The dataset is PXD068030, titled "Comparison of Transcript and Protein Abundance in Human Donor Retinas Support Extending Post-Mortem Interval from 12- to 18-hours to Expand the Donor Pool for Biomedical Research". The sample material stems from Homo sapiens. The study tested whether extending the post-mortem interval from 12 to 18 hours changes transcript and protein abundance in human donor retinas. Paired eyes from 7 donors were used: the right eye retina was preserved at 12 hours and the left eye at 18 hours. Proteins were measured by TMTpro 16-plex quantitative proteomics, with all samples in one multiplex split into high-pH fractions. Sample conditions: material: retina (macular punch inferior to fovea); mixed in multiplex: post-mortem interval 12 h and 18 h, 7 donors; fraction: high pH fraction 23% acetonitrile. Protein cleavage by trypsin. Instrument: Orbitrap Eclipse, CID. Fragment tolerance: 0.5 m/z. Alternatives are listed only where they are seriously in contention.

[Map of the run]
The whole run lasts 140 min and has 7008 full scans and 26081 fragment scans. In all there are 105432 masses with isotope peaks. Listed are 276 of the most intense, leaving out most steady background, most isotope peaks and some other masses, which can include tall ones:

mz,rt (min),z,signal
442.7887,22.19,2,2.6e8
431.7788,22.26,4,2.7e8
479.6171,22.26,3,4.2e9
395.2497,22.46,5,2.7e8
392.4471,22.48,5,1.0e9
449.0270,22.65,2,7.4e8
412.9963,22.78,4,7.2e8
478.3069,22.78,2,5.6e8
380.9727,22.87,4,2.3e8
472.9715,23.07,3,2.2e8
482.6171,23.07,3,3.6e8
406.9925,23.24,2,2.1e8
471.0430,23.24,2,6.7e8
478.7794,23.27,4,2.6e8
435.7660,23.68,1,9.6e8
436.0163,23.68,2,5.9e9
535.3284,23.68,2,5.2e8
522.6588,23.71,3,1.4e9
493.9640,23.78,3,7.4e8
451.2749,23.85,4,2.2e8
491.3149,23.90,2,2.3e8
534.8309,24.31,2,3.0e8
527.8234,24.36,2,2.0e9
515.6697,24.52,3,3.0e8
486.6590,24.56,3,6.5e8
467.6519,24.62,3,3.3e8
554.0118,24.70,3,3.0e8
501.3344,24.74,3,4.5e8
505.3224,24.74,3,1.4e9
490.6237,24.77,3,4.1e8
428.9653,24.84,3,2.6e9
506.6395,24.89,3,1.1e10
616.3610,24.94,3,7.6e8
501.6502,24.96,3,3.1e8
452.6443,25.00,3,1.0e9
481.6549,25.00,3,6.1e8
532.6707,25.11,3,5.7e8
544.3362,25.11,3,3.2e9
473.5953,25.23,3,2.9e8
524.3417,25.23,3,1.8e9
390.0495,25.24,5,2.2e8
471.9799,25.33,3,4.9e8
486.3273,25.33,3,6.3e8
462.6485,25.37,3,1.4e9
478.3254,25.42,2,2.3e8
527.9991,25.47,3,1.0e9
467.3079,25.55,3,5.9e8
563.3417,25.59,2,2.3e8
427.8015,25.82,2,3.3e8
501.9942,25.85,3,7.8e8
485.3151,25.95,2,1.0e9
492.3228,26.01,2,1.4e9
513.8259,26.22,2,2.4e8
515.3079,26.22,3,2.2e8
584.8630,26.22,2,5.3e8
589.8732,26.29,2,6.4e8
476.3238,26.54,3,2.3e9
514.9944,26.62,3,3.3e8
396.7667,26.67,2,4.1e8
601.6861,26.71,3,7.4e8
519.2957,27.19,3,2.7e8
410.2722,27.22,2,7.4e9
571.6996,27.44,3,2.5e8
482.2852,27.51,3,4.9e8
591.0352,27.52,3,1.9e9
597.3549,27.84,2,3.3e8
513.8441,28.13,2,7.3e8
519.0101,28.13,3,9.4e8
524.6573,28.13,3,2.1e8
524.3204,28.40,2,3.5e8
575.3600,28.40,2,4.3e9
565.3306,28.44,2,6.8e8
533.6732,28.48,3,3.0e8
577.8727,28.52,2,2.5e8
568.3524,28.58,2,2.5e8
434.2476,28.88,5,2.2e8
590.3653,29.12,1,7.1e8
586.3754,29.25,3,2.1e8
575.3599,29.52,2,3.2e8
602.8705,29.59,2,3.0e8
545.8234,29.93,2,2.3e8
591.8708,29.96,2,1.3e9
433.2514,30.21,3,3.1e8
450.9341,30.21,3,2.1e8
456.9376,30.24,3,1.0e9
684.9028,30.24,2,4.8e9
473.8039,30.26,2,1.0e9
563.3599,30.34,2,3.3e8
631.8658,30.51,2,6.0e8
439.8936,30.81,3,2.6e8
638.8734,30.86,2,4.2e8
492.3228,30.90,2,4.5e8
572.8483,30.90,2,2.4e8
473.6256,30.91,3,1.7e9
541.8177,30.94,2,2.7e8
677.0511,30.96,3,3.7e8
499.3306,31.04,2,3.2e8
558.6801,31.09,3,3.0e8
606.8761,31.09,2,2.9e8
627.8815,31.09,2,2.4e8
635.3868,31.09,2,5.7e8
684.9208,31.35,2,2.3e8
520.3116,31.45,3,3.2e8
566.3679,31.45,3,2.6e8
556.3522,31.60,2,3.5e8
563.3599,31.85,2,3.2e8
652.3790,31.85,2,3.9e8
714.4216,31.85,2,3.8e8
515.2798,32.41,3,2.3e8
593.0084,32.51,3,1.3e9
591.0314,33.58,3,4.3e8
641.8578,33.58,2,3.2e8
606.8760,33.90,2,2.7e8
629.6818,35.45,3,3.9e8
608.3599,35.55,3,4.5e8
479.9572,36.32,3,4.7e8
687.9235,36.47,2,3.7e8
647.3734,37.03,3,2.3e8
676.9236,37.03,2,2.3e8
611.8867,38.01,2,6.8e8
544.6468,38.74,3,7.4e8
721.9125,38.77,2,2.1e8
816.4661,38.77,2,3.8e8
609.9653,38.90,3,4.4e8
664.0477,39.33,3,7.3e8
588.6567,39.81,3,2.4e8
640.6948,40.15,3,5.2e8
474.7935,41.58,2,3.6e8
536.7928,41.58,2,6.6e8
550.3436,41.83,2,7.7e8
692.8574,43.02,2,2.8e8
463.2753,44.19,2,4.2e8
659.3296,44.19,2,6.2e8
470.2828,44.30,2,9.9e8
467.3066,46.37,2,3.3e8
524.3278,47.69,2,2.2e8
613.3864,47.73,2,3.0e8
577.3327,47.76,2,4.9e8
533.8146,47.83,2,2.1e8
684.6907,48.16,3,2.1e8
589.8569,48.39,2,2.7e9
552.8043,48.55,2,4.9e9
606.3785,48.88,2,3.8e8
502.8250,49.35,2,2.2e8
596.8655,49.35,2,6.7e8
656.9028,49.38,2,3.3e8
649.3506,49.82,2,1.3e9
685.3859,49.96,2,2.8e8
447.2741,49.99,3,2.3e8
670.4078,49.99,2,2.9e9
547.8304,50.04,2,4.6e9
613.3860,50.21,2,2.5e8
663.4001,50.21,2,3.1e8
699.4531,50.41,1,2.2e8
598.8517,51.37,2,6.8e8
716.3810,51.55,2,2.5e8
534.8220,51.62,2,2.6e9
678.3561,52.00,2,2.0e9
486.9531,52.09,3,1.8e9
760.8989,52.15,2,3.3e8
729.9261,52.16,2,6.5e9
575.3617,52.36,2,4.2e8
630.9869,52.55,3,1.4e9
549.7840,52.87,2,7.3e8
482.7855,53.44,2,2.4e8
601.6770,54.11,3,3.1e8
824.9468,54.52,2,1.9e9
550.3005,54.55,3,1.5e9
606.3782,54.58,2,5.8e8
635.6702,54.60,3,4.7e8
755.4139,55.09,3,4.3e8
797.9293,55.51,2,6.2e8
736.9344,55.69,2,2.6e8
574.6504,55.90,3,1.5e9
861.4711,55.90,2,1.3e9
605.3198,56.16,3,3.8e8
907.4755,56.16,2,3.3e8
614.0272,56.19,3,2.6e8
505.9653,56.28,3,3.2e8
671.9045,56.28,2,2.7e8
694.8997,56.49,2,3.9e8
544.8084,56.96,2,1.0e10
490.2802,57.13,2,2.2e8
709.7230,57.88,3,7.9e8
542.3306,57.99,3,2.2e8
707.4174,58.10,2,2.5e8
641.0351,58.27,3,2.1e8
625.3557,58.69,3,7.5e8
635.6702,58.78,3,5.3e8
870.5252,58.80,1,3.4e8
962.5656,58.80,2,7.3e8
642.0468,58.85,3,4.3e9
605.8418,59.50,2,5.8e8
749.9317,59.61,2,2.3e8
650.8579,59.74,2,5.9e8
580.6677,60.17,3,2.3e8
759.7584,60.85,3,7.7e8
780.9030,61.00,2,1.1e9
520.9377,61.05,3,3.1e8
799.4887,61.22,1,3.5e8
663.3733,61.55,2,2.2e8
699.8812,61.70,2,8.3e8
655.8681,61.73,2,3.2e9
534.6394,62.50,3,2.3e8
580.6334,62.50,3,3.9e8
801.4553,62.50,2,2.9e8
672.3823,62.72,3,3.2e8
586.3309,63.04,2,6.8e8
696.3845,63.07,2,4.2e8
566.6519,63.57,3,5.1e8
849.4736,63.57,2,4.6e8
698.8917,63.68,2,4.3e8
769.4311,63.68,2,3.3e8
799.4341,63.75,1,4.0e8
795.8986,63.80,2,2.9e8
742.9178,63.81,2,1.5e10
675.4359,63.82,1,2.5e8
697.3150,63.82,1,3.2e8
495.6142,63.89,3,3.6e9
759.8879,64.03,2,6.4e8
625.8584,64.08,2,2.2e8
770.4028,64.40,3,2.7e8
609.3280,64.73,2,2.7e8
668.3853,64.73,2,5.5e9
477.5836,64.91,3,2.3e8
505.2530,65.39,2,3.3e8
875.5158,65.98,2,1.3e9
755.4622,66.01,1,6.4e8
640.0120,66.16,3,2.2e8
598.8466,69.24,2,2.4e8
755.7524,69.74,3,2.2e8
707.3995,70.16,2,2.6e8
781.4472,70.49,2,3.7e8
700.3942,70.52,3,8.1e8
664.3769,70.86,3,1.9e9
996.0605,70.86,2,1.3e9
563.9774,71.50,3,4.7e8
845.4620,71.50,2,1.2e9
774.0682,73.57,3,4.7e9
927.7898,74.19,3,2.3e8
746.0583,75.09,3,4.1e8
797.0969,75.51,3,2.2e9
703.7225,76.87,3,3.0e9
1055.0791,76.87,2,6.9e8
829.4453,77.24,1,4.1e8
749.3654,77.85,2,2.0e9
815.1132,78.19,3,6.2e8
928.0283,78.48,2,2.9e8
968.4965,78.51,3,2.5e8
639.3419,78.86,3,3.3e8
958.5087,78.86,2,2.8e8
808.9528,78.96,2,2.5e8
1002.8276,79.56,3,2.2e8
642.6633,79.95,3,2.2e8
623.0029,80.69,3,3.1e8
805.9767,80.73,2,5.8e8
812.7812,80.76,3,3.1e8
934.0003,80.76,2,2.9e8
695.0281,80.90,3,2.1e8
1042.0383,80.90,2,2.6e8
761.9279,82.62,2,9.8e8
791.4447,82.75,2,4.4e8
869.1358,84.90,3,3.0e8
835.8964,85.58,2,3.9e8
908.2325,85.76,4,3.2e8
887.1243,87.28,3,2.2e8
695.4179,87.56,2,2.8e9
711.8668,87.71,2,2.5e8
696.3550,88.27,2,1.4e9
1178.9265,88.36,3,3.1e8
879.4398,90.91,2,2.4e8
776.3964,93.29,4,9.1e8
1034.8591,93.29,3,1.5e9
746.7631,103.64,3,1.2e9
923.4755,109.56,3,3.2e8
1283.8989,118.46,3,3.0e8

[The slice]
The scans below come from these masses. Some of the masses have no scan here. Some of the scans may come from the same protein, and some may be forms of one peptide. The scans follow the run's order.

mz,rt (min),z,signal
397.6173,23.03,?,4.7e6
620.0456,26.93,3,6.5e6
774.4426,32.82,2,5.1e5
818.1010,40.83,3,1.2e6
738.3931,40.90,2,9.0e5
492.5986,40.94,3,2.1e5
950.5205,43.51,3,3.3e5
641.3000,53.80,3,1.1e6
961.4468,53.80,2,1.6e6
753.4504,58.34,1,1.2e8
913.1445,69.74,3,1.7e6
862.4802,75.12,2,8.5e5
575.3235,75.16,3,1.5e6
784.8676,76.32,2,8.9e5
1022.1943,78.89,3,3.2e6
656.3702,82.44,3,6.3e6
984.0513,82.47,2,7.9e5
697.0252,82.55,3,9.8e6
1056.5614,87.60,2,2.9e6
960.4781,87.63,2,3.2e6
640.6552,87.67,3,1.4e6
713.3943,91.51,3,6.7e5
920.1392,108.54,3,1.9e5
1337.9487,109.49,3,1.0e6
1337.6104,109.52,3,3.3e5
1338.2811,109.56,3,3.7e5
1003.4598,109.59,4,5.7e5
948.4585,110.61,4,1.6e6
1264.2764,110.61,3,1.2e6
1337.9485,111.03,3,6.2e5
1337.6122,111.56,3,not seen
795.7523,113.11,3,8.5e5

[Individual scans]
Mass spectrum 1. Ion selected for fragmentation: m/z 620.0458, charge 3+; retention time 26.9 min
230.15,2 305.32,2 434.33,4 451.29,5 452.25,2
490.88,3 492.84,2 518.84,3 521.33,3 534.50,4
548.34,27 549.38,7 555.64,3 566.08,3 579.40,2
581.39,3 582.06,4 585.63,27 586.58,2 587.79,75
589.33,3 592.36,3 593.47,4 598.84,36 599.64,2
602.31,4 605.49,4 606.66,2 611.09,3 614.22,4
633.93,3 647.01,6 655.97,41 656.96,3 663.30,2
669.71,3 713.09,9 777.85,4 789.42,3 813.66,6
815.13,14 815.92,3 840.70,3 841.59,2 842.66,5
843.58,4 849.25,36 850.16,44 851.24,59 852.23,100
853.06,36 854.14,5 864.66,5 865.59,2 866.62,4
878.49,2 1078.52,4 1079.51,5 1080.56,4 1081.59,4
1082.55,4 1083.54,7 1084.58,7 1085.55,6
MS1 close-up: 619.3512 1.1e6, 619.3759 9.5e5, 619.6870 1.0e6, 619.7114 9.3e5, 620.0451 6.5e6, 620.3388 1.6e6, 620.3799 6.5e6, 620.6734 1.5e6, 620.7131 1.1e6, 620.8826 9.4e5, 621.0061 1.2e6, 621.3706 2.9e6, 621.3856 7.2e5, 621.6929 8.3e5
Candidate: [+304.2071]-ESAAQSK[+304.2071]PK[+304.2071] (prob. 99%)
Fragment assignments: [(451.29, "y1"), (521.33, "b2"), (534.50, "y4^2"), (548.34, "y2"), (549.38, "y2 13C"), (592.36, "b3"), (598.84, "y5^2"), (633.93, "y6^2"), (655.97, "b7^2"), (663.30, "b4"), (713.09, "y8^2"), (878.49, "b6")]

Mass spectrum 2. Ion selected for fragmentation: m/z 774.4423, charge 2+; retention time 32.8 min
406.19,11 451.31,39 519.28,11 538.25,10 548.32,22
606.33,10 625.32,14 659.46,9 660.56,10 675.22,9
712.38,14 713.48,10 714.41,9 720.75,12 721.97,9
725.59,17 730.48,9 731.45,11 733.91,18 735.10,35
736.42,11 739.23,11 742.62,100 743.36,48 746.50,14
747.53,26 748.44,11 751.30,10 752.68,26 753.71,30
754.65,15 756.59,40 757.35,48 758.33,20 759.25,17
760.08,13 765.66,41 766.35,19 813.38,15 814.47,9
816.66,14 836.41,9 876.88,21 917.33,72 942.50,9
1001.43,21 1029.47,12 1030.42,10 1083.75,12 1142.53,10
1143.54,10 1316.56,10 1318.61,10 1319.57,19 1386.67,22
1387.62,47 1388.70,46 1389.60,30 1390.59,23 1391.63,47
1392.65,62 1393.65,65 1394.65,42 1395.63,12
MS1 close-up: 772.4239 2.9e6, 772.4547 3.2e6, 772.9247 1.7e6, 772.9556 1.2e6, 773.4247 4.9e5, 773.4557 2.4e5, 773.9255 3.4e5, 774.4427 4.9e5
Candidate: [+304.2071]-TLSETSSSK[+304.2071] (prob. 90%)
Fragment assignments: [(406.19, "b1"), (451.31, "y1"), (519.28, "b2"), (538.25, "y2"), (606.33, "b3"), (625.32, "y3"), (712.38, "y4"), (765.66, "prec-H2O^2"), (813.38, "y5"), (814.47, "y5 13C"), (836.41, "b5"), (942.50, "y6"), (1029.47, "y7"), (1142.53, "y8")]

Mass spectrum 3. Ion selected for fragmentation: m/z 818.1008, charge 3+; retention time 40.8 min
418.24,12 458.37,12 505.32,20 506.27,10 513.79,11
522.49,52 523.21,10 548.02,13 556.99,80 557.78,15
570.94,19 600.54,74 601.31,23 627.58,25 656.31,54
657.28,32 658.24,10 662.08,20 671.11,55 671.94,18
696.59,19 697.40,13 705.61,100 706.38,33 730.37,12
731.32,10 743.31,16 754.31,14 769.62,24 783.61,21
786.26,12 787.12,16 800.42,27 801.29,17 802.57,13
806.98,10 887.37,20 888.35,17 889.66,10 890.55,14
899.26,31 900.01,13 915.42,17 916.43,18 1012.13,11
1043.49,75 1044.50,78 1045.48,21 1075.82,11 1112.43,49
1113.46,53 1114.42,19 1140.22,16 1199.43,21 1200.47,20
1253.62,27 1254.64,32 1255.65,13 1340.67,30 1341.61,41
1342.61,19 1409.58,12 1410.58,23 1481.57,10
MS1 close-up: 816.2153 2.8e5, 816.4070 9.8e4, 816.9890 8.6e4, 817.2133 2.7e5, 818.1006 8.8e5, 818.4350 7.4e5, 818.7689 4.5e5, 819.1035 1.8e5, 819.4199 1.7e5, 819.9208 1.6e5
Candidate: [+304.2071]-LSPQGQQPLSPQSGSPQQQR (prob. 99%)
Fragment assignments: [(418.24, "b1"), (505.32, "b2"), (556.99, "y10^2"), (600.54, "y11^2"), (656.31, "y5"), (671.11, "b10^2"), (705.61, "y13^2"), (730.37, "b4"), (743.31, "y6"), (769.62, "y14^2"), (783.61, "b12^2"), (800.42, "y7"), (801.29, "y7 13C"), (887.37, "y8"), (899.26, "b15^2"), (915.42, "b6"), (1043.49, "b7"), (1075.82, "b18^2"), (1112.43, "y10"), (1199.43, "y11"), (1200.47, "y11 13C"), (1253.62, "b9"), (1340.67, "b10"), (1409.58, "y13")]

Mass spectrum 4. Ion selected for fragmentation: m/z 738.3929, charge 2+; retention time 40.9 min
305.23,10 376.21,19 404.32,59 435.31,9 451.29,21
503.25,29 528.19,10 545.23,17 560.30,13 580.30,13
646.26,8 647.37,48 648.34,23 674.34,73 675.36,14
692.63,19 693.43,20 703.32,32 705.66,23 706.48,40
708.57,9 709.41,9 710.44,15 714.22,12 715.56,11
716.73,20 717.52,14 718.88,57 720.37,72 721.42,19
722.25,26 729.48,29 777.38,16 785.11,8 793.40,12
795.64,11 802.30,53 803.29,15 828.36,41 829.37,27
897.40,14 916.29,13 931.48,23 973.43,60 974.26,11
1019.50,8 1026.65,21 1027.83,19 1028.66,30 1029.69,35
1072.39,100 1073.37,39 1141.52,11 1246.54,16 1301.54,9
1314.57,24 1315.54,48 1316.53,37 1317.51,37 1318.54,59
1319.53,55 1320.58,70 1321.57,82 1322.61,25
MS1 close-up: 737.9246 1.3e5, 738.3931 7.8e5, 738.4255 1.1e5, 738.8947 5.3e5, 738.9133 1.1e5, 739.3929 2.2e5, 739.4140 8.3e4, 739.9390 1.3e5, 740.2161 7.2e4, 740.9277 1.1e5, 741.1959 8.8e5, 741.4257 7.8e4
Candidate: [+304.2071]-VVGNPC[+57.0215]PIC[+57.0215]R (prob. 99%)
Fragment assignments: [(376.21, "a1"), (404.32, "b1"), (503.25, "b2"), (528.19, "y4-NH3"), (545.23, "y4"), (560.30, "b3"), (646.26, "a4"), (674.34, "b4"), (675.36, "b4 13C"), (729.48, "prec-H2O^2"), (802.30, "y6"), (803.29, "y6 13C"), (916.29, "y7"), (931.48, "b6"), (973.43, "y8"), (974.26, "y8 13C"), (1072.39, "y9"), (1073.37, "y9 13C"), (1141.52, "b8"), (1301.54, "b9")]

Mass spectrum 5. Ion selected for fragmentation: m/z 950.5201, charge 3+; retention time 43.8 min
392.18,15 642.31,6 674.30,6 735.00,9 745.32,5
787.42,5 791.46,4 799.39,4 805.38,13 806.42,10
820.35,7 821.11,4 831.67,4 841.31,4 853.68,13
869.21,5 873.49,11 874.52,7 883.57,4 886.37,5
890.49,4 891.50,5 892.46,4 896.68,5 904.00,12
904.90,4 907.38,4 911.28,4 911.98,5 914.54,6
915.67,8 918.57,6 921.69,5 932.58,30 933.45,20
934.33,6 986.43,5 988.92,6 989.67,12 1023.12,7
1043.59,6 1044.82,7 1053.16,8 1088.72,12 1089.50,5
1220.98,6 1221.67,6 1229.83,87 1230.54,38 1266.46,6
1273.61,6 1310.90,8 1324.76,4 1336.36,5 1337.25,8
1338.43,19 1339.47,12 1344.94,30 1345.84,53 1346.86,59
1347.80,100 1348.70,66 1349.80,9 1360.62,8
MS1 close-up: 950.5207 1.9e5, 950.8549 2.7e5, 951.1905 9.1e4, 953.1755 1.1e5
Candidate: [+304.2071]-SPGQAQLGPQLGQPQPRPPPQGGPR (prob. 90%)
Fragment assignments: [(392.18, "b1"), (642.31, "y12^2"), (674.30, "b4"), (735.00, "y14^2"), (745.32, "b5"), (787.42, "y8-H2O"), (791.46, "y15^2"), (805.38, "y8"), (873.49, "b6"), (874.52, "b6 13C"), (896.68, "b15^2"), (904.00, "y17^2"), (932.58, "y18^2"), (986.43, "b7"), (988.92, "y19^2"), (1023.12, "b17^2"), (1043.59, "b8"), (1053.16, "y20^2"), (1088.72, "y21^2"), (1229.83, "y24^2"), (1338.43, "b24^2")]

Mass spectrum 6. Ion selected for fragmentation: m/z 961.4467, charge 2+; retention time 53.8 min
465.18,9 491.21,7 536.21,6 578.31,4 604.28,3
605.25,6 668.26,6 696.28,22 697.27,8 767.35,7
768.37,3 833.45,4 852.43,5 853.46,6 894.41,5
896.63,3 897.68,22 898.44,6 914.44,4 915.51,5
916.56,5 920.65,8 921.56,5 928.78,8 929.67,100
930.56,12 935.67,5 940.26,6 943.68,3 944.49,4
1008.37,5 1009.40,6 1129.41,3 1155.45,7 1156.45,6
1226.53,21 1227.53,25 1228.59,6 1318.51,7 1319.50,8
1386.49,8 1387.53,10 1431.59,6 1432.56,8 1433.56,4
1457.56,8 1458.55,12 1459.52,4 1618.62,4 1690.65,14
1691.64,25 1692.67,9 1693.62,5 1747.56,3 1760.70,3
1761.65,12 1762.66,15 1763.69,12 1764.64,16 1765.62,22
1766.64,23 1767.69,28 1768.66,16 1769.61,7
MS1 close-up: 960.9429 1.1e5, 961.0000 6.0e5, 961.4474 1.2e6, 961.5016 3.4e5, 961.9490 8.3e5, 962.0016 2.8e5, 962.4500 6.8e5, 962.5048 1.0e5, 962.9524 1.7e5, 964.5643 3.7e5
Candidate: [+304.2071]-C[+57.0215]AC[+57.0215]PTNFYLGSDGR (prob. 99%)
Fragment assignments: [(465.18, "b1"), (491.21, "y5"), (536.21, "b2"), (604.28, "y6"), (668.26, "a3"), (696.28, "b3"), (697.27, "b3 13C"), (767.35, "y7"), (768.37, "y7 13C"), (894.41, "b5"), (914.44, "y8"), (1008.37, "b6"), (1129.41, "y10"), (1155.45, "b7"), (1156.45, "b7 13C"), (1226.53, "y11"), (1318.51, "b8"), (1386.49, "y12"), (1431.59, "b9"), (1457.56, "y13"), (1690.65, "b12"), (1747.56, "b13")]

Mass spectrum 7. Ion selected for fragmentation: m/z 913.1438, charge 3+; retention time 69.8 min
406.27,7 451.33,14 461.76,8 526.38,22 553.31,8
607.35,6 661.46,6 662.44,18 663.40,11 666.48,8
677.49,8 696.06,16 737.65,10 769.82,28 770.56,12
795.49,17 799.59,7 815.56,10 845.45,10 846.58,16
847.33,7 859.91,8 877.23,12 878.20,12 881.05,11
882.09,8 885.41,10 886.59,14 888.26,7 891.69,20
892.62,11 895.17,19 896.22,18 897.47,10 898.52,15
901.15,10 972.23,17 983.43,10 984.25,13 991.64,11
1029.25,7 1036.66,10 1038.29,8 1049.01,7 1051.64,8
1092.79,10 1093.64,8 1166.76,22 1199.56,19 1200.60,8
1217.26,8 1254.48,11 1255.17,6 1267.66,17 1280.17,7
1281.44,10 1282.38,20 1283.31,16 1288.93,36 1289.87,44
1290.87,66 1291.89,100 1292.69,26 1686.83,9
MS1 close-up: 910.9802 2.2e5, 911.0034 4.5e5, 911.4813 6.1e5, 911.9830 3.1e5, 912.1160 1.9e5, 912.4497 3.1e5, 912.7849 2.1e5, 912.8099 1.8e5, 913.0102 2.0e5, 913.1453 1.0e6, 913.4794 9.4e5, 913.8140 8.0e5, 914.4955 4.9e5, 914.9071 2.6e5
Candidate: [+304.2071]-TFLETSTDTAVTN[+0.9840]EWEK[+304.2071]R (prob. 98%)
Fragment assignments: [(406.27, "b1"), (461.76, "y4^2"), (526.38, "y5^2"), (553.31, "b2"), (607.35, "y2"), (666.48, "b3"), (677.49, "b10-H2O^2"), (769.82, "y10^2"), (795.49, "b4"), (972.23, "y14^2"), (983.43, "b6"), (1036.66, "y15^2"), (1051.64, "y5"), (1166.76, "y6 or y17^2"), (1199.56, "b8"), (1200.60, "b8 13C"), (1267.66, "y7"), (1282.38, "b17^2"), (1686.83, "b13")]

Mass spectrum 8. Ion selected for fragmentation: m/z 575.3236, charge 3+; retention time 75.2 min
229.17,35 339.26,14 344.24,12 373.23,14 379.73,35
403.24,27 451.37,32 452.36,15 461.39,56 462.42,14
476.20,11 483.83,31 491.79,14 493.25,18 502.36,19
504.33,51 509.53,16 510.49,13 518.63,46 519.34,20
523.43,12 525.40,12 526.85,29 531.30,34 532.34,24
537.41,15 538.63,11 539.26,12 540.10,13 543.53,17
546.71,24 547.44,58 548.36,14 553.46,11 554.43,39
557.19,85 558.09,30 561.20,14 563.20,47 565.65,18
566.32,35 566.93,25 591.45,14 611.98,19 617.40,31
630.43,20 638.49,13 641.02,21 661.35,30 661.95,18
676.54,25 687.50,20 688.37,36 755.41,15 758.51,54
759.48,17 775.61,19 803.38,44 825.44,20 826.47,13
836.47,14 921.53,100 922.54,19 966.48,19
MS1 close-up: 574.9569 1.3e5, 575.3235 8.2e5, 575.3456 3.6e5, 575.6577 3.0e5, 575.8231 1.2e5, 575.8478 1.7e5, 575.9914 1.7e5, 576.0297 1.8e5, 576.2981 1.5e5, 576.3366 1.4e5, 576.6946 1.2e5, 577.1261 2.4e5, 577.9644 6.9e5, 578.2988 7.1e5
Candidate: [+304.2071]-LLVGAYDADVDIR (prob. 99%)
Fragment assignments: [(403.24, "y3"), (461.39, "b6^2"), (483.83, "y8^2"), (502.36, "y4"), (531.30, "b2"), (554.43, "b8^2"), (611.98, "b9^2"), (617.40, "y5"), (630.43, "b3"), (661.35, "b10^2"), (687.50, "b4"), (688.37, "y6"), (758.51, "b5"), (759.48, "b5 13C"), (775.61, "b12^2"), (803.38, "y7"), (921.53, "b6"), (922.54, "b6 13C"), (966.48, "y8")]

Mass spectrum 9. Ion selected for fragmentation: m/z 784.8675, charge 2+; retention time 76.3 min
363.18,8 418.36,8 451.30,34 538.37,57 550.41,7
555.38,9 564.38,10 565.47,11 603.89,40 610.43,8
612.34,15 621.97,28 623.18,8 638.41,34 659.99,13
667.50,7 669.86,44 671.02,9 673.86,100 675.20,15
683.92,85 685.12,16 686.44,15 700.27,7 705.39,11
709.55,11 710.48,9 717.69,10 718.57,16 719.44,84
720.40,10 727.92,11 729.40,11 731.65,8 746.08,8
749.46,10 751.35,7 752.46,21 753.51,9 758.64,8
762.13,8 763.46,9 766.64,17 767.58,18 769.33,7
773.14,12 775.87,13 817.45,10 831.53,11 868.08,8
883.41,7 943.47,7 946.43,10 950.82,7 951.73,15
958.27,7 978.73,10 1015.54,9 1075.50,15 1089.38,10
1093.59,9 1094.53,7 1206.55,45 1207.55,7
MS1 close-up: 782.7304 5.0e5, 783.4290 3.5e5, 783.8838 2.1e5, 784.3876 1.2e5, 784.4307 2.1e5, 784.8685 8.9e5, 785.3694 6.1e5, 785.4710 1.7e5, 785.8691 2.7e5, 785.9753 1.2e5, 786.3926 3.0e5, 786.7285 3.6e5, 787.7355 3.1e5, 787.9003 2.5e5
Candidate: [+304.2071]-LHMMEEMC[+57.0215]AL (prob. 99%)
Fragment assignments: [(363.18, "y3"), (418.36, "b1"), (538.37, "b6^2"), (555.38, "b2"), (603.89, "b7^2"), (683.92, "b8^2"), (686.44, "b3"), (719.44, "b9^2"), (752.46, "y6"), (753.51, "y6 13C"), (775.87, "prec-H2O^2"), (817.45, "b4"), (883.41, "y7"), (946.43, "b5"), (1075.50, "b6"), (1206.55, "b7"), (1207.55, "b7 13C")]

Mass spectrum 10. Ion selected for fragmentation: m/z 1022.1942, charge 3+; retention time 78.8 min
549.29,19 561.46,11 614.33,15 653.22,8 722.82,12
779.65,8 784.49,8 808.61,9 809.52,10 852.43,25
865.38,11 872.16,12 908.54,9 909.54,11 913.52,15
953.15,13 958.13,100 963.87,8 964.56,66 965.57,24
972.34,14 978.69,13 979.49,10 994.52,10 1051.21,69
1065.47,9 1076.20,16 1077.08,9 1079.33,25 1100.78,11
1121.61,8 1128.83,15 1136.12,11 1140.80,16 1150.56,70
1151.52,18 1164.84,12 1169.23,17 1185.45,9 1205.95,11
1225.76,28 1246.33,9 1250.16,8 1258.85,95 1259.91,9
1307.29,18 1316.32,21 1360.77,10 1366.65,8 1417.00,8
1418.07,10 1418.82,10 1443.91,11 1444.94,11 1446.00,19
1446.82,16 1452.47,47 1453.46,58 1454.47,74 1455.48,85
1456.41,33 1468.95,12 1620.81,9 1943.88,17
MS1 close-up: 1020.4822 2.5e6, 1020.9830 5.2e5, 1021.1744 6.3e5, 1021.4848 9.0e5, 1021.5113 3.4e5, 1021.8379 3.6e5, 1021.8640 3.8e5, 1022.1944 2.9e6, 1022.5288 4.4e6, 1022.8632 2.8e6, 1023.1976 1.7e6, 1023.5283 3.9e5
Candidate: [+304.2071]-EDFLVGRPPELGQGDADVAGYLQSAR (prob. 99%)
Fragment assignments: [(549.29, "b2"), (561.46, "b7^2"), (722.82, "b10^2"), (779.65, "b11^2"), (809.52, "b4"), (865.38, "y8"), (872.16, "b13^2"), (908.54, "b5"), (958.13, "b15^2"), (964.56, "y9"), (972.34, "y19^2"), (1051.21, "b17^2"), (1079.33, "y21^2 or y10"), (1100.78, "b18^2"), (1121.61, "b7"), (1128.83, "y22^2"), (1136.12, "b19^2"), (1150.56, "y11"), (1151.52, "y11 13C"), (1164.84, "b20^2"), (1185.45, "y23^2"), (1246.33, "b21^2"), (1258.85, "y24^2"), (1307.29, "y25-H2O^2"), (1316.32, "y25^2"), (1366.65, "b23^2"), (1444.94, "b10"), (1446.00, "b25^2"), (1620.81, "y16"), (1943.88, "y19")]

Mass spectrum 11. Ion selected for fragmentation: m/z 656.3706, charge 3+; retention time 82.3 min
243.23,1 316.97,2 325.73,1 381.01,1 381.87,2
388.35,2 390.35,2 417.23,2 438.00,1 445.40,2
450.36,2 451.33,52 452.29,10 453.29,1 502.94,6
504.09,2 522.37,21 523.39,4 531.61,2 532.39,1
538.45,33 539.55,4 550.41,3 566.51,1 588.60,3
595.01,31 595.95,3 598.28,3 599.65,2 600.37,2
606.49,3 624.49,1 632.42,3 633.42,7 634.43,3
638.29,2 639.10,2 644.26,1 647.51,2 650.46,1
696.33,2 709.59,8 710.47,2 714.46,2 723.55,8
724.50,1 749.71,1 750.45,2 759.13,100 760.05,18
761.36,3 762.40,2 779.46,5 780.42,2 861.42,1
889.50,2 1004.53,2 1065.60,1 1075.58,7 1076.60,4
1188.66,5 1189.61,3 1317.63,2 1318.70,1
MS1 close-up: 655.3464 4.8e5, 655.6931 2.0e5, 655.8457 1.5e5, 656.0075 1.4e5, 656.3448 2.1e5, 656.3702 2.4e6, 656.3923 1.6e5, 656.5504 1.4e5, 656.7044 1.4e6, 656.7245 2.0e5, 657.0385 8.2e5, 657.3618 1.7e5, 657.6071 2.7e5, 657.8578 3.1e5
Candidate: [+304.2071]-LNDLEDALQQAK[+304.2071] at M+1 (prob. 90%)
Fragment assignments: [(451.33, "y1"), (452.29, "y1 13C"), (502.94, "b6^2"), (522.37, "y2"), (523.39, "y2 13C"), (538.45, "b7^2"), (595.01, "b8^2"), (632.42, "y3-H2O"), (633.42, "y3-NH3"), (634.43, "y3-NH3 13C"), (889.50, "b5"), (1004.53, "b6"), (1075.58, "b7"), (1076.60, "b7 13C"), (1188.66, "b8")]

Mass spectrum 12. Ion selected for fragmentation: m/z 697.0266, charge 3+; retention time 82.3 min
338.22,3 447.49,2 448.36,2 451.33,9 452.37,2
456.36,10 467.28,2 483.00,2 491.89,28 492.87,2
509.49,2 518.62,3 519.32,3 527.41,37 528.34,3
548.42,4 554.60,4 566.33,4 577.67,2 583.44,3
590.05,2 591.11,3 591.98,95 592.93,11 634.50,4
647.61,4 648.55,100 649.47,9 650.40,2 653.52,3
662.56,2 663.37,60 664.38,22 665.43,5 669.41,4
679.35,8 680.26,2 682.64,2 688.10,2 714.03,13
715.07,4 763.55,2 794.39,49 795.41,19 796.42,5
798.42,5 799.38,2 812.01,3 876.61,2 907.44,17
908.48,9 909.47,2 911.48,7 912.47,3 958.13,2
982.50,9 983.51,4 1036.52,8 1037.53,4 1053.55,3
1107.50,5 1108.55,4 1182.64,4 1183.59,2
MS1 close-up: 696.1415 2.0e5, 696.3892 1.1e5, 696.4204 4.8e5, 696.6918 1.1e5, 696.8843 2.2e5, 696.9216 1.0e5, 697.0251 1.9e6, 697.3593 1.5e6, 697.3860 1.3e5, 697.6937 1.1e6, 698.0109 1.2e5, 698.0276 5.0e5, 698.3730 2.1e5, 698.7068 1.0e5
Candidate: [+304.2071]-SYENLAAEIMPVEYR (prob. 99%)
Fragment assignments: [(338.22, "y2"), (456.36, "b5^2"), (467.28, "y3"), (491.89, "b6^2"), (527.41, "b7^2 or a2"), (566.33, "y4"), (591.98, "b8^2"), (648.55, "b9^2"), (663.37, "y5"), (664.38, "y5 13C"), (714.03, "b10^2"), (794.39, "y6"), (795.41, "y6 13C"), (798.42, "b4"), (799.38, "b4 13C"), (812.01, "b12^2"), (907.44, "y7"), (908.48, "y7 13C"), (911.48, "b5"), (912.47, "b5 13C"), (958.13, "b14^2"), (982.50, "b6"), (983.51, "b6 13C"), (1036.52, "y8"), (1037.53, "y8 13C"), (1053.55, "b7"), (1107.50, "y9"), (1108.55, "y9 13C"), (1182.64, "b8"), (1183.59, "b8 13C")]

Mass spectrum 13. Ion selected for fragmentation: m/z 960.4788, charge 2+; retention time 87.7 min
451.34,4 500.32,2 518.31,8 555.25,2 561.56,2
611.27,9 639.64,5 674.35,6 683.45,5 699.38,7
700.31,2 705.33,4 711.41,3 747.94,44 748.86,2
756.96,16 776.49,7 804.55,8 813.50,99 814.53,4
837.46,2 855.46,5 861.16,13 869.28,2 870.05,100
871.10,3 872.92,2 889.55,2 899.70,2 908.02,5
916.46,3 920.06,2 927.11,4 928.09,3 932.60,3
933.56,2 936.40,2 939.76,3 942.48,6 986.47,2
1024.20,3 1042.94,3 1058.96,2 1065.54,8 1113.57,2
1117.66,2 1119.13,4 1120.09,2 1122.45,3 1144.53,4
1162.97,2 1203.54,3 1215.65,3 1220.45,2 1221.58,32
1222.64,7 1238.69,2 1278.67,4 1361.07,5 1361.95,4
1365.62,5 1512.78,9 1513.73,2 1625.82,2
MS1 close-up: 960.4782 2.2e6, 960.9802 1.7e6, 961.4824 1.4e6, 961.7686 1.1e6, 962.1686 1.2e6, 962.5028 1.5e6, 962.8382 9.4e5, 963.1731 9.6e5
Candidate: [+304.2071]-SGQQAC[+57.0215]EGVGSFLLY (prob. 90%)
Fragment assignments: [(555.25, "y4"), (699.38, "y6"), (700.31, "y6 13C"), (705.33, "b4"), (776.49, "b5"), (837.46, "y8-H2O"), (855.46, "y8"), (936.40, "b6"), (1065.54, "b7"), (1122.45, "b8"), (1144.53, "y10"), (1203.54, "b9-H2O"), (1215.65, "y11"), (1221.58, "b9"), (1222.64, "b9 13C"), (1278.67, "b10"), (1365.62, "b11"), (1512.78, "b12"), (1513.73, "b12 13C"), (1625.82, "b13")]

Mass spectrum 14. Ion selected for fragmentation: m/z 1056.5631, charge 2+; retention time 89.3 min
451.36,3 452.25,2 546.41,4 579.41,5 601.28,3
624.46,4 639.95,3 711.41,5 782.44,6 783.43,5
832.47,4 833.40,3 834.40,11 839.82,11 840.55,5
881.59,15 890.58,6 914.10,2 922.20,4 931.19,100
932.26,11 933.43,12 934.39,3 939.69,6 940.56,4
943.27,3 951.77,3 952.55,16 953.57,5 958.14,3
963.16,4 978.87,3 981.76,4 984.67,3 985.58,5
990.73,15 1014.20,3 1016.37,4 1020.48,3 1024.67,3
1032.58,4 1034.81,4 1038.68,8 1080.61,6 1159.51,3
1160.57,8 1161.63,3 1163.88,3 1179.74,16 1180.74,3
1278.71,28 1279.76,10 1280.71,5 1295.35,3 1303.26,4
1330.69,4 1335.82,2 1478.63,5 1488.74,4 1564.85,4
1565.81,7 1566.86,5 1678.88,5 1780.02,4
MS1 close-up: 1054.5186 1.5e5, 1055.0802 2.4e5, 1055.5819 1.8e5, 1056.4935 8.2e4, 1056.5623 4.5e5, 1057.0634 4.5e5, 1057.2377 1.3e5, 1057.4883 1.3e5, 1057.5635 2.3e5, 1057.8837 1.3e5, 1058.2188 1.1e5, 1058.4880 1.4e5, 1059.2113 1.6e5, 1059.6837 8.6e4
Candidate: not identified

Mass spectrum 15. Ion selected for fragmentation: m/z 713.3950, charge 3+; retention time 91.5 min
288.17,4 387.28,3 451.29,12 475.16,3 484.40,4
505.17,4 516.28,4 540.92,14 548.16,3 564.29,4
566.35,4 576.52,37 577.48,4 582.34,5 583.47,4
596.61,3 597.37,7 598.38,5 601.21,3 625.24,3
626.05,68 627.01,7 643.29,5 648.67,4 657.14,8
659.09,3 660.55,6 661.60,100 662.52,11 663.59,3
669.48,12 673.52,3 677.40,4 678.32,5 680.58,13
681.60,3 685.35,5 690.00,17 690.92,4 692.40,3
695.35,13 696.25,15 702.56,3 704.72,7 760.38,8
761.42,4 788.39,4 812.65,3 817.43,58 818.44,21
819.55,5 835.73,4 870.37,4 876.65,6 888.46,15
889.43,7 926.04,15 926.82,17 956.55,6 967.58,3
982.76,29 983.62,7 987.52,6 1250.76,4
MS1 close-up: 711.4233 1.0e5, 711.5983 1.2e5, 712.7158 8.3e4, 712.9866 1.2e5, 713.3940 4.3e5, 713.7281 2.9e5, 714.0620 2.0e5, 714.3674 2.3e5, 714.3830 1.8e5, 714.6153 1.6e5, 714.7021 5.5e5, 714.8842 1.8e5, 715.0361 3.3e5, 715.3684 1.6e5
Candidate: [+304.2071]-FLSESVLAVAGDEEVIR (prob. 90%)
Fragment assignments: [(288.17, "y2"), (387.28, "y3"), (516.28, "y4"), (540.92, "b7^2"), (576.52, "b8^2"), (626.05, "b9^2"), (661.60, "b10^2"), (690.00, "b11^2"), (760.38, "y6"), (761.42, "y6 13C"), (817.43, "y7"), (818.44, "y7 13C"), (876.65, "b14^2"), (888.46, "y8"), (889.43, "y8 13C"), (926.04, "b15^2"), (967.58, "b6"), (982.76, "b16^2"), (987.52, "y9"), (1250.76, "b9")]

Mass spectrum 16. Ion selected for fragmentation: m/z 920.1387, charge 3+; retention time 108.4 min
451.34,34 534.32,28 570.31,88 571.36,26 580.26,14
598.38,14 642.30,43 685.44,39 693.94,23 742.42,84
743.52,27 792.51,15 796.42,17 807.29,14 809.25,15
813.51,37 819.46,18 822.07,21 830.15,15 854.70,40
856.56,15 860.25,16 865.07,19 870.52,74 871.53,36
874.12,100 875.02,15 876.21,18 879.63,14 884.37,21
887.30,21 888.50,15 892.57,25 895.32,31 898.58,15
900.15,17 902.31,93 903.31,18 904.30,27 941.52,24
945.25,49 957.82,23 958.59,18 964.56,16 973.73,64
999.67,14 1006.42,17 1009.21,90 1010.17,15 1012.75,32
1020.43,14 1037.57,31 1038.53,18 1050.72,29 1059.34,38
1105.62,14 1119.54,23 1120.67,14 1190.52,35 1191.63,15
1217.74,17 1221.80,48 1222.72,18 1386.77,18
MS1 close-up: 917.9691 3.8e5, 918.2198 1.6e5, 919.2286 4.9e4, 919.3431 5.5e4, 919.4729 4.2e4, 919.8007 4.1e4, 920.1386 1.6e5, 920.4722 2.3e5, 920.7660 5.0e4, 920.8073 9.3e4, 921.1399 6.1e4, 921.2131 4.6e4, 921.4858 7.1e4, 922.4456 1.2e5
Candidate: [+304.2071]-EGC[+47.9847]PGPLLATLDQVAAGAGDPGVAAR (prob. 85%); else other (prob. 15%)
Fragment assignments: [(570.31, "y6"), (571.36, "y6 13C"), (642.30, "b3"), (685.44, "y7"), (742.42, "y8"), (743.52, "y8 13C"), (796.42, "b5"), (813.51, "y9"), (865.07, "b14-H2O^2"), (870.52, "y10"), (871.53, "y10 13C"), (874.12, "b14^2"), (941.52, "y11"), (945.25, "b16^2"), (964.56, "b17-H2O^2"), (973.73, "b17^2"), (1006.42, "b7"), (1009.21, "b18^2"), (1012.75, "y12"), (1037.57, "b19^2"), (1059.34, "y23^2"), (1119.54, "b8"), (1120.67, "b8 13C"), (1190.52, "b9"), (1191.63, "b9 13C"), (1221.80, "b23^2"), (1386.77, "b11-H2O")]

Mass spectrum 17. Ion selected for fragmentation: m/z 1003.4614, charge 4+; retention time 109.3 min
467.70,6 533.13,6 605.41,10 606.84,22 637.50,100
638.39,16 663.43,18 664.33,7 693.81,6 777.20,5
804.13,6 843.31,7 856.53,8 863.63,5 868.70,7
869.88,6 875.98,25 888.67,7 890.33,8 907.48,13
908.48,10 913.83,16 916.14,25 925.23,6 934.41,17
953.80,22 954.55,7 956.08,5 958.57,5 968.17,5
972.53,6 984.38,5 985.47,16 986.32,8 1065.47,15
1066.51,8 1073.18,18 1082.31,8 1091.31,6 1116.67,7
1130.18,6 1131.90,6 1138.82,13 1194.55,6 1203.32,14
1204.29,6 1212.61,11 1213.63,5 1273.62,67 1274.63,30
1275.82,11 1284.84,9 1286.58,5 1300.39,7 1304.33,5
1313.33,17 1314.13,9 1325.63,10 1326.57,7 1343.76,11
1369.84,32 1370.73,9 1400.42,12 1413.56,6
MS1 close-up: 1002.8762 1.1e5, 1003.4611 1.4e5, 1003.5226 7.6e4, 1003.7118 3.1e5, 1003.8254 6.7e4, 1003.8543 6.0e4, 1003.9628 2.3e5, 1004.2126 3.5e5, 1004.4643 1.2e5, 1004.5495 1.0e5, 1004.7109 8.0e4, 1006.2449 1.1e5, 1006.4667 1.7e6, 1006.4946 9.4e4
Candidate: [+304.2071]-AAGDDEAMFIDENFC[+57.0215]TALEYGLPPTAGWGM[+15.9949]GIDR (prob. 90%)
Fragment assignments: [(606.84, "b9^2"), (637.50, "y12^2"), (663.43, "b10^2"), (693.81, "y13^2"), (890.33, "y8-NH3"), (907.48, "y8"), (916.14, "y17-H2O^2 or b14^2"), (934.41, "b7"), (1065.47, "b8"), (1066.51, "b8 13C"), (1073.18, "b17-H2O^2"), (1138.82, "b18^2"), (1203.32, "b19^2"), (1212.61, "b9 or y22-H2O^2"), (1273.62, "y12"), (1274.63, "y12 13C"), (1284.84, "b20^2"), (1313.33, "b21^2"), (1325.63, "b10"), (1326.57, "b10 13C"), (1343.76, "y24^2"), (1369.84, "b22^2"), (1400.42, "y25^2")]

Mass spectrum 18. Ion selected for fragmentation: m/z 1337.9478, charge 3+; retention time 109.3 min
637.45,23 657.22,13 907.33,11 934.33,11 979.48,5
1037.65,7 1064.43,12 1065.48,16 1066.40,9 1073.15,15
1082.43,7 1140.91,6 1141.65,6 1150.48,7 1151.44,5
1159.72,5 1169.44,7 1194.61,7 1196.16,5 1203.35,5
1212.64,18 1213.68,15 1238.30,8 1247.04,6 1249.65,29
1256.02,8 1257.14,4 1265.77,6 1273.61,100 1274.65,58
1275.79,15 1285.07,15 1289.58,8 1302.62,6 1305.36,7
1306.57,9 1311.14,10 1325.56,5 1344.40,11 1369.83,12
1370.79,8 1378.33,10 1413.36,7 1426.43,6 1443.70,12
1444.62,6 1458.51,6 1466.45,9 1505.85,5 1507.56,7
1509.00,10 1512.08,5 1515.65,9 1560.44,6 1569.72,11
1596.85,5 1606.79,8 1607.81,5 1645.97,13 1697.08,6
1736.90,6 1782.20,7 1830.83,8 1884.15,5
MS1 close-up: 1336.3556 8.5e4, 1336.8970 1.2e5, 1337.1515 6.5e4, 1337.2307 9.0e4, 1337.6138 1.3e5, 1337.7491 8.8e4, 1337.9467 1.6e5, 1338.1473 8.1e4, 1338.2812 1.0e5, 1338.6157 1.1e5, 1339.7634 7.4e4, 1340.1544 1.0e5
Candidate: [+304.2071]-AAGDDEAMFIDENFC[+57.0215]TALEYGLPPTAGWGM[+15.9949]GIDR at M+1 (prob. 80%); else other (prob. 20%)
Fragment assignments: [(637.45, "y12^2"), (907.33, "y8"), (934.33, "b7"), (1065.48, "b8"), (1066.40, "b8 13C"), (1073.15, "b17-H2O^2"), (1212.64, "b9"), (1213.68, "b9 13C"), (1273.61, "y12"), (1274.65, "y12 13C"), (1325.56, "b10"), (1369.83, "b22^2"), (1443.70, "y14"), (1444.62, "y14 13C"), (1569.72, "b12"), (1606.79, "y15"), (1607.81, "y15 13C"), (1830.83, "b14")]

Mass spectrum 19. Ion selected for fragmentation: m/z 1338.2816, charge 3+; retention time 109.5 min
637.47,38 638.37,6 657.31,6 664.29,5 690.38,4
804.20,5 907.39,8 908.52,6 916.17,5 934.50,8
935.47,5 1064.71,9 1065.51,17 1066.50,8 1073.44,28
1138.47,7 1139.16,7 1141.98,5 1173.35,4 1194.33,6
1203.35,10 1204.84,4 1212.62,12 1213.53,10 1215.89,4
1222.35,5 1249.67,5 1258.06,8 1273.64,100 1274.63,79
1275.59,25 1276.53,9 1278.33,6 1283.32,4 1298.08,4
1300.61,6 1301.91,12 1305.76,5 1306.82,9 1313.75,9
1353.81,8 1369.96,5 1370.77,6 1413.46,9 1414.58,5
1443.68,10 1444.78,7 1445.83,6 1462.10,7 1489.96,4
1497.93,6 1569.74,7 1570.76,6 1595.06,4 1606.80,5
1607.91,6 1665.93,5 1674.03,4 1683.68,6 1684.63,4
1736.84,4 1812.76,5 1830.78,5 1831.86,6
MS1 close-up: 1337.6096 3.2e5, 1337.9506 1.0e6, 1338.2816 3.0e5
Candidate: [+304.2071]-AAGDDEAMFIDENFC[+57.0215]TALEYGLPPTAGWGM[+15.9949]GIDR at M+2 (prob. 90%)
Fragment assignments: [(637.47, "y12^2"), (664.29, "y6"), (907.39, "y8"), (934.50, "b7"), (935.47, "b7 13C"), (1065.51, "b8"), (1066.50, "b8 13C"), (1073.44, "b17-H2O^2 or b17-NH3^2"), (1138.47, "b18^2"), (1203.35, "b19^2"), (1212.62, "b9"), (1213.53, "b9 13C"), (1273.64, "y12"), (1274.63, "y12 13C"), (1443.68, "y14"), (1444.78, "y14 13C"), (1569.74, "b12"), (1570.76, "b12 13C"), (1606.80, "y15"), (1607.91, "y15 13C"), (1683.68, "b13"), (1684.63, "b13 13C"), (1812.76, "b14-H2O"), (1830.78, "b14")]

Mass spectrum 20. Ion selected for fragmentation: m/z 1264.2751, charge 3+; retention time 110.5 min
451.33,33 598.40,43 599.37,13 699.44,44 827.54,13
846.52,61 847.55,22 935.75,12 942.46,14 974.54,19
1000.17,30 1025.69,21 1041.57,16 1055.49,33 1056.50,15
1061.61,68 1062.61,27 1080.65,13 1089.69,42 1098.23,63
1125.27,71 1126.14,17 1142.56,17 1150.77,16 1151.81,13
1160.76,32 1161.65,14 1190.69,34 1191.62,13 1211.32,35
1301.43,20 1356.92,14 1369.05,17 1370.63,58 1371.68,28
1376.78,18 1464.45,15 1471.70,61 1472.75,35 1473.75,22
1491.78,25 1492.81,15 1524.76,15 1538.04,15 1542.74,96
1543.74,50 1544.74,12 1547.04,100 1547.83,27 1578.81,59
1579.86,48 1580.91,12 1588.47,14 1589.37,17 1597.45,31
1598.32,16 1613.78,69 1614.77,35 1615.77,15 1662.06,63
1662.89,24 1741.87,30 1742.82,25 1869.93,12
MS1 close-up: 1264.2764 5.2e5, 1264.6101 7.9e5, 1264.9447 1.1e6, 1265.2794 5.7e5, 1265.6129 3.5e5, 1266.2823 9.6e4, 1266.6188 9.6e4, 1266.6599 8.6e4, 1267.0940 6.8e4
Candidate: [+304.2071]-DEYDDLSDLTAAQQETLSDWESQFTFK[+304.2071] (prob. 99%)
Fragment assignments: [(451.33, "y1"), (598.40, "y2"), (599.37, "y2 13C"), (699.44, "y3"), (846.52, "y4"), (847.55, "y4 13C"), (935.75, "b14^2"), (942.46, "b5"), (974.54, "y5"), (1000.17, "b15^2"), (1025.69, "y14^2"), (1041.57, "b16-H2O^2"), (1055.49, "b6"), (1056.50, "b6 13C"), (1061.61, "y6"), (1062.61, "y6 13C"), (1080.65, "y15-H2O^2"), (1089.69, "y15^2"), (1098.23, "b17-H2O^2"), (1125.27, "y16^2"), (1142.56, "b7"), (1150.77, "b18^2"), (1160.76, "y17^2"), (1190.69, "y7"), (1191.62, "y7 13C"), (1211.32, "y18^2"), (1301.43, "b20^2"), (1356.92, "b21-H2O^2"), (1369.05, "y21^2"), (1370.63, "b9"), (1371.68, "b9 13C"), (1376.78, "y8"), (1464.45, "b23-H2O^2"), (1471.70, "b10"), (1472.75, "b10 13C"), (1491.78, "y9"), (1492.81, "y9 13C"), (1524.76, "b11-H2O"), (1542.74, "b11"), (1543.74, "b11 13C"), (1547.04, "b24^2"), (1578.81, "y10"), (1579.86, "y10 13C"), (1588.47, "b25-H2O^2"), (1597.45, "b25^2"), (1613.78, "b12"), (1614.77, "b12 13C"), (1662.06, "b26-H2O^2"), (1741.87, "b13"), (1742.82, "b13 13C"), (1869.93, "b14")]

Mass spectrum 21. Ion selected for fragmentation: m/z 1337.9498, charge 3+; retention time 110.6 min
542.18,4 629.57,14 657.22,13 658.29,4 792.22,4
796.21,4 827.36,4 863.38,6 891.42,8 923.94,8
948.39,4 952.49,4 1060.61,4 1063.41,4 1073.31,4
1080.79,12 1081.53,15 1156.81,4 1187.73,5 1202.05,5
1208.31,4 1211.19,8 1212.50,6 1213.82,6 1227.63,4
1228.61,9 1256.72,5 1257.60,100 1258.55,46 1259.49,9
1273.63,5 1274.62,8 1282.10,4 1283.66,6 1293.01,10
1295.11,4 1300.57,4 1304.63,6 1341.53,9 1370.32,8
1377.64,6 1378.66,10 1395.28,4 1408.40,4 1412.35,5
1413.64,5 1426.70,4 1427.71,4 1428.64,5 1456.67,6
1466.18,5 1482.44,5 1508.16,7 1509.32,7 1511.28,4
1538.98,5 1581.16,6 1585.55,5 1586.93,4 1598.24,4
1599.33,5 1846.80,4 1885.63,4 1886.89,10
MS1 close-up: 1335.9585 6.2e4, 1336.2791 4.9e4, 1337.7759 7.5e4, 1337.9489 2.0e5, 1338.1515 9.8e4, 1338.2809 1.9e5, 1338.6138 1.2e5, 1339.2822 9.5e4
Candidate: [+304.2071]-AAGDDEAM[+15.9949]FIDENFC[+57.0215]TALEYGLPPTAGWGMGIDR at M+1 (prob. 90%)
Fragment assignments: [(629.57, "y12^2"), (863.38, "b6"), (891.42, "y8"), (952.49, "y18^2"), (1080.79, "b17-H2O^2"), (1081.53, "b8"), (1202.05, "b19-H2O^2"), (1211.19, "b19^2"), (1213.82, "y22^2"), (1228.61, "b9"), (1257.60, "y12"), (1258.55, "y12 13C"), (1283.66, "b20-H2O^2"), (1293.01, "b20^2"), (1341.53, "b10"), (1377.64, "b22^2"), (1428.64, "a11"), (1456.67, "b11"), (1585.55, "b12"), (1846.80, "b14"), (1886.89, "y18-NH3")]

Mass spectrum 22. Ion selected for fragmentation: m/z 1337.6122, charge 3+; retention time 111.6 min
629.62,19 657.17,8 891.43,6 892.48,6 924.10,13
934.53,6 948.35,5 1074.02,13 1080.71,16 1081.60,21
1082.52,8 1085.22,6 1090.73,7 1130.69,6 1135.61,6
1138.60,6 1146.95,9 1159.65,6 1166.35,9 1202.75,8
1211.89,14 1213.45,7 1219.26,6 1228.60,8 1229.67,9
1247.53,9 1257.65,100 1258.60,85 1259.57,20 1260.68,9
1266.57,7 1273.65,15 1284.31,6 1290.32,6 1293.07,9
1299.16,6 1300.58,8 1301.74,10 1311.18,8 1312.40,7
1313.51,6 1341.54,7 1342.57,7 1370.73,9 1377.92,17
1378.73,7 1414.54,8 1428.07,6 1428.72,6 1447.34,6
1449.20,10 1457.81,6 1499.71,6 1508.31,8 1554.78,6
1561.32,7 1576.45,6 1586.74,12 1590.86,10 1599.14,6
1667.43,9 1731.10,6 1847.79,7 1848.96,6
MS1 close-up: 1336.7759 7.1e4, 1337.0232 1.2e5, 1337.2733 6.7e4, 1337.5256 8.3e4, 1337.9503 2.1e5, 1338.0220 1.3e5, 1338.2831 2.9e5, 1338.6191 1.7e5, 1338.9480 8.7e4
Candidate: [+304.2071]-AAGDDEAM[+15.9949]FIDENFC[+57.0215]TALEYGLPPTAGWGMGIDR (prob. 90%)
Fragment assignments: [(629.62, "y12^2"), (891.43, "y8"), (924.10, "b14^2"), (934.53, "b7"), (1074.02, "y20-H2O^2"), (1081.60, "b8"), (1082.52, "b8 13C"), (1146.95, "b18^2"), (1228.60, "b9"), (1257.65, "y12"), (1258.60, "y12 13C"), (1341.54, "b10"), (1342.57, "b10 13C"), (1370.73, "y13"), (1377.92, "b22^2"), (1428.72, "a11"), (1590.86, "y15")]

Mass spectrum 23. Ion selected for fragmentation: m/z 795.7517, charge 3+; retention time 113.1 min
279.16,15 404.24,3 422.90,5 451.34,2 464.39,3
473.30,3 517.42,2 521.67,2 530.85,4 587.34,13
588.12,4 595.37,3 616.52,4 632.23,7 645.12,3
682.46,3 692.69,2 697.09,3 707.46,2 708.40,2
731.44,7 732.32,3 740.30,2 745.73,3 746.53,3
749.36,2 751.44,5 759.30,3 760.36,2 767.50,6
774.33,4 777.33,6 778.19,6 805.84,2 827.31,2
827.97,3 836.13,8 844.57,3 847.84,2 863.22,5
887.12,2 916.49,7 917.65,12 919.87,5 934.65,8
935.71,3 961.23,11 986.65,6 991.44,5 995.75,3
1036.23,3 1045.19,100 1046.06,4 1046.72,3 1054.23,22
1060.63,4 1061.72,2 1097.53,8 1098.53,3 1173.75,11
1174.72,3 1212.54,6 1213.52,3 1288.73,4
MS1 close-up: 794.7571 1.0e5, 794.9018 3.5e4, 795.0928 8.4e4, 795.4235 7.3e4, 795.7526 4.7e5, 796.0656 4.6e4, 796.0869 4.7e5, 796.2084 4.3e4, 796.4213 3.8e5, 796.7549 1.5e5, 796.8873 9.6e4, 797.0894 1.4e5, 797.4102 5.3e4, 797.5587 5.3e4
Candidate: [+304.2071]-LVVDLTDIDPDVAYSSVPY (prob. 90%)
Fragment assignments: [(279.16, "y2"), (517.42, "b2"), (587.34, "b8^2"), (616.52, "b3"), (731.44, "b4"), (732.32, "b4 13C"), (844.57, "b5"), (917.65, "b14^2 or a6"), (961.23, "b15^2"), (1045.19, "b17-H2O^2"), (1054.23, "b17^2"), (1060.63, "b7"), (1061.72, "b7 13C"), (1097.53, "y10"), (1098.53, "y10 13C"), (1173.75, "b8"), (1174.72, "b8 13C"), (1212.54, "y11"), (1213.52, "y11 13C"), (1288.73, "b9")]

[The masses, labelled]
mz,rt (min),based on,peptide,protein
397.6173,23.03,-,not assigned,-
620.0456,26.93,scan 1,[+304.2071]-ESAAQSK[+304.2071]PK[+304.2071],KCNB1
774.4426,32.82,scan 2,[+304.2071]-TLSETSSSK[+304.2071],KCNB1
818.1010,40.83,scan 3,[+304.2071]-LSPQGQQPLSPQSGSPQQQR,SYN3
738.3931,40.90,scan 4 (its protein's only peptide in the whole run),[+304.2071]-VVGNPC[+57.0215]PIC[+57.0215]R,MRPS18B (rests on one peptide)
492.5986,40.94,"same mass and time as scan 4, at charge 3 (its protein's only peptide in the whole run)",[+304.2071]-VVGNPC[+57.0215]PIC[+57.0215]R,MRPS18B (rests on one peptide)
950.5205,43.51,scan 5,[+304.2071]-SPGQAQLGPQLGQPQPRPPPQGGPR,SYN3
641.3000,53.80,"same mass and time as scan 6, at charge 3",[+304.2071]-C[+57.0215]AC[+57.0215]PTNFYLGSDGR,LRP1
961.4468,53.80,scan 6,[+304.2071]-C[+57.0215]AC[+57.0215]PTNFYLGSDGR,LRP1
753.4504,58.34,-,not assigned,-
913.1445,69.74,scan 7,[+304.2071]-TFLETSTDTAVTN[+0.9840]EWEK[+304.2071]R,EPB41L3
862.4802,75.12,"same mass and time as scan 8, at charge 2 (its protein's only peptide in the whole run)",[+304.2071]-LLVGAYDADVDIR,SOWAHC (rests on one peptide)
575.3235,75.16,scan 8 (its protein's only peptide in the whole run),[+304.2071]-LLVGAYDADVDIR,SOWAHC (rests on one peptide)
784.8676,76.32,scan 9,[+304.2071]-LHMMEEMC[+57.0215]AL,KCNB1 (or a close relative)
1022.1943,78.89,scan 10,[+304.2071]-EDFLVGRPPELGQGDADVAGYLQSAR,FCSK
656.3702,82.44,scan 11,[+304.2071]-LNDLEDALQQAK[+304.2071] at M+1,"KRT1 (or a close relative), a contaminant"
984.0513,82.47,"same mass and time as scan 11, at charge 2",[+304.2071]-LNDLEDALQQAK[+304.2071] at M+1,"KRT1 (or a close relative), a contaminant"
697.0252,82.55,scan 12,[+304.2071]-SYENLAAEIMPVEYR,HOOK1
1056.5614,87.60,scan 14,not assigned,-
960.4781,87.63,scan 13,[+304.2071]-SGQQAC[+57.0215]EGVGSFLLY,LRP1
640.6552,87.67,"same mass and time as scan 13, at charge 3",[+304.2071]-SGQQAC[+57.0215]EGVGSFLLY,LRP1
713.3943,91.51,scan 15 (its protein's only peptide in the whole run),[+304.2071]-FLSESVLAVAGDEEVIR,PAK1IP1 (rests on one peptide)
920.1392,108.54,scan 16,[+304.2071]-EGC[+47.9847]PGPLLATLDQVAAGAGDPGVAAR,FCSK
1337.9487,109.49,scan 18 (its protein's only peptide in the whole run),[+304.2071]-AAGDDEAMFIDENFC[+57.0215]TALEYGLPPTAGWGM[+15.9949]GIDR at M+1 (uncertain),"KARS1, if the peptide is right (rests on one peptide)"
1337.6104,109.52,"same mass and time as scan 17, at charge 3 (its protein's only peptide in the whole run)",[+304.2071]-AAGDDEAMFIDENFC[+57.0215]TALEYGLPPTAGWGM[+15.9949]GIDR,KARS1 (rests on one peptide)
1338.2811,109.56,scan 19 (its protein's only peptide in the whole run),[+304.2071]-AAGDDEAMFIDENFC[+57.0215]TALEYGLPPTAGWGM[+15.9949]GIDR at M+2,KARS1 (rests on one peptide)
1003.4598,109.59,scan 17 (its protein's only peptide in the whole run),[+304.2071]-AAGDDEAMFIDENFC[+57.0215]TALEYGLPPTAGWGM[+15.9949]GIDR,KARS1 (rests on one peptide)
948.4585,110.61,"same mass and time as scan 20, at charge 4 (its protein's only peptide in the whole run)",[+304.2071]-DEYDDLSDLTAAQQETLSDWESQFTFK[+304.2071],PGRMC1 (rests on one peptide)
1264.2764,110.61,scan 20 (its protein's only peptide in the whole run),[+304.2071]-DEYDDLSDLTAAQQETLSDWESQFTFK[+304.2071],PGRMC1 (rests on one peptide)
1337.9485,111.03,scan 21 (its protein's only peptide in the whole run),[+304.2071]-AAGDDEAM[+15.9949]FIDENFC[+57.0215]TALEYGLPPTAGWGMGIDR at M+1,KARS1 (rests on one peptide)
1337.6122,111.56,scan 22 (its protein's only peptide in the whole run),[+304.2071]-AAGDDEAM[+15.9949]FIDENFC[+57.0215]TALEYGLPPTAGWGMGIDR,KARS1 (rests on one peptide)
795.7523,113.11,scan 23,[+304.2071]-LVVDLTDIDPDVAYSSVPY,LTA4H

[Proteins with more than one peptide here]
- Scans 1, 2 and 9: 3 peptides of Potassium voltage-gated channel subfamily B member 1 (KCNB1, Q14721). These scans cover residues 104-113, 494-502 and 549-557 of its 858 residues. 1 of the peptides could also come from a close relative.
- Scans 3 and 5: 2 peptides of Synapsin-3 (SYN3, O14994). These scans cover residues 419-443 and 461-480 of its 580 residues.
- Scans 6 and 13: 2 peptides of Prolow-density lipoprotein receptor-related protein 1 (LRP1, Q07954). These scans cover residues 1881-1895 and 3315-3328 of its 4544 residues.
- Scans 10 and 16: 2 peptides of L-fucose kinase (FCSK, Q8N0W3). These scans cover residues 279-304 and 580-605 of its 1084 residues.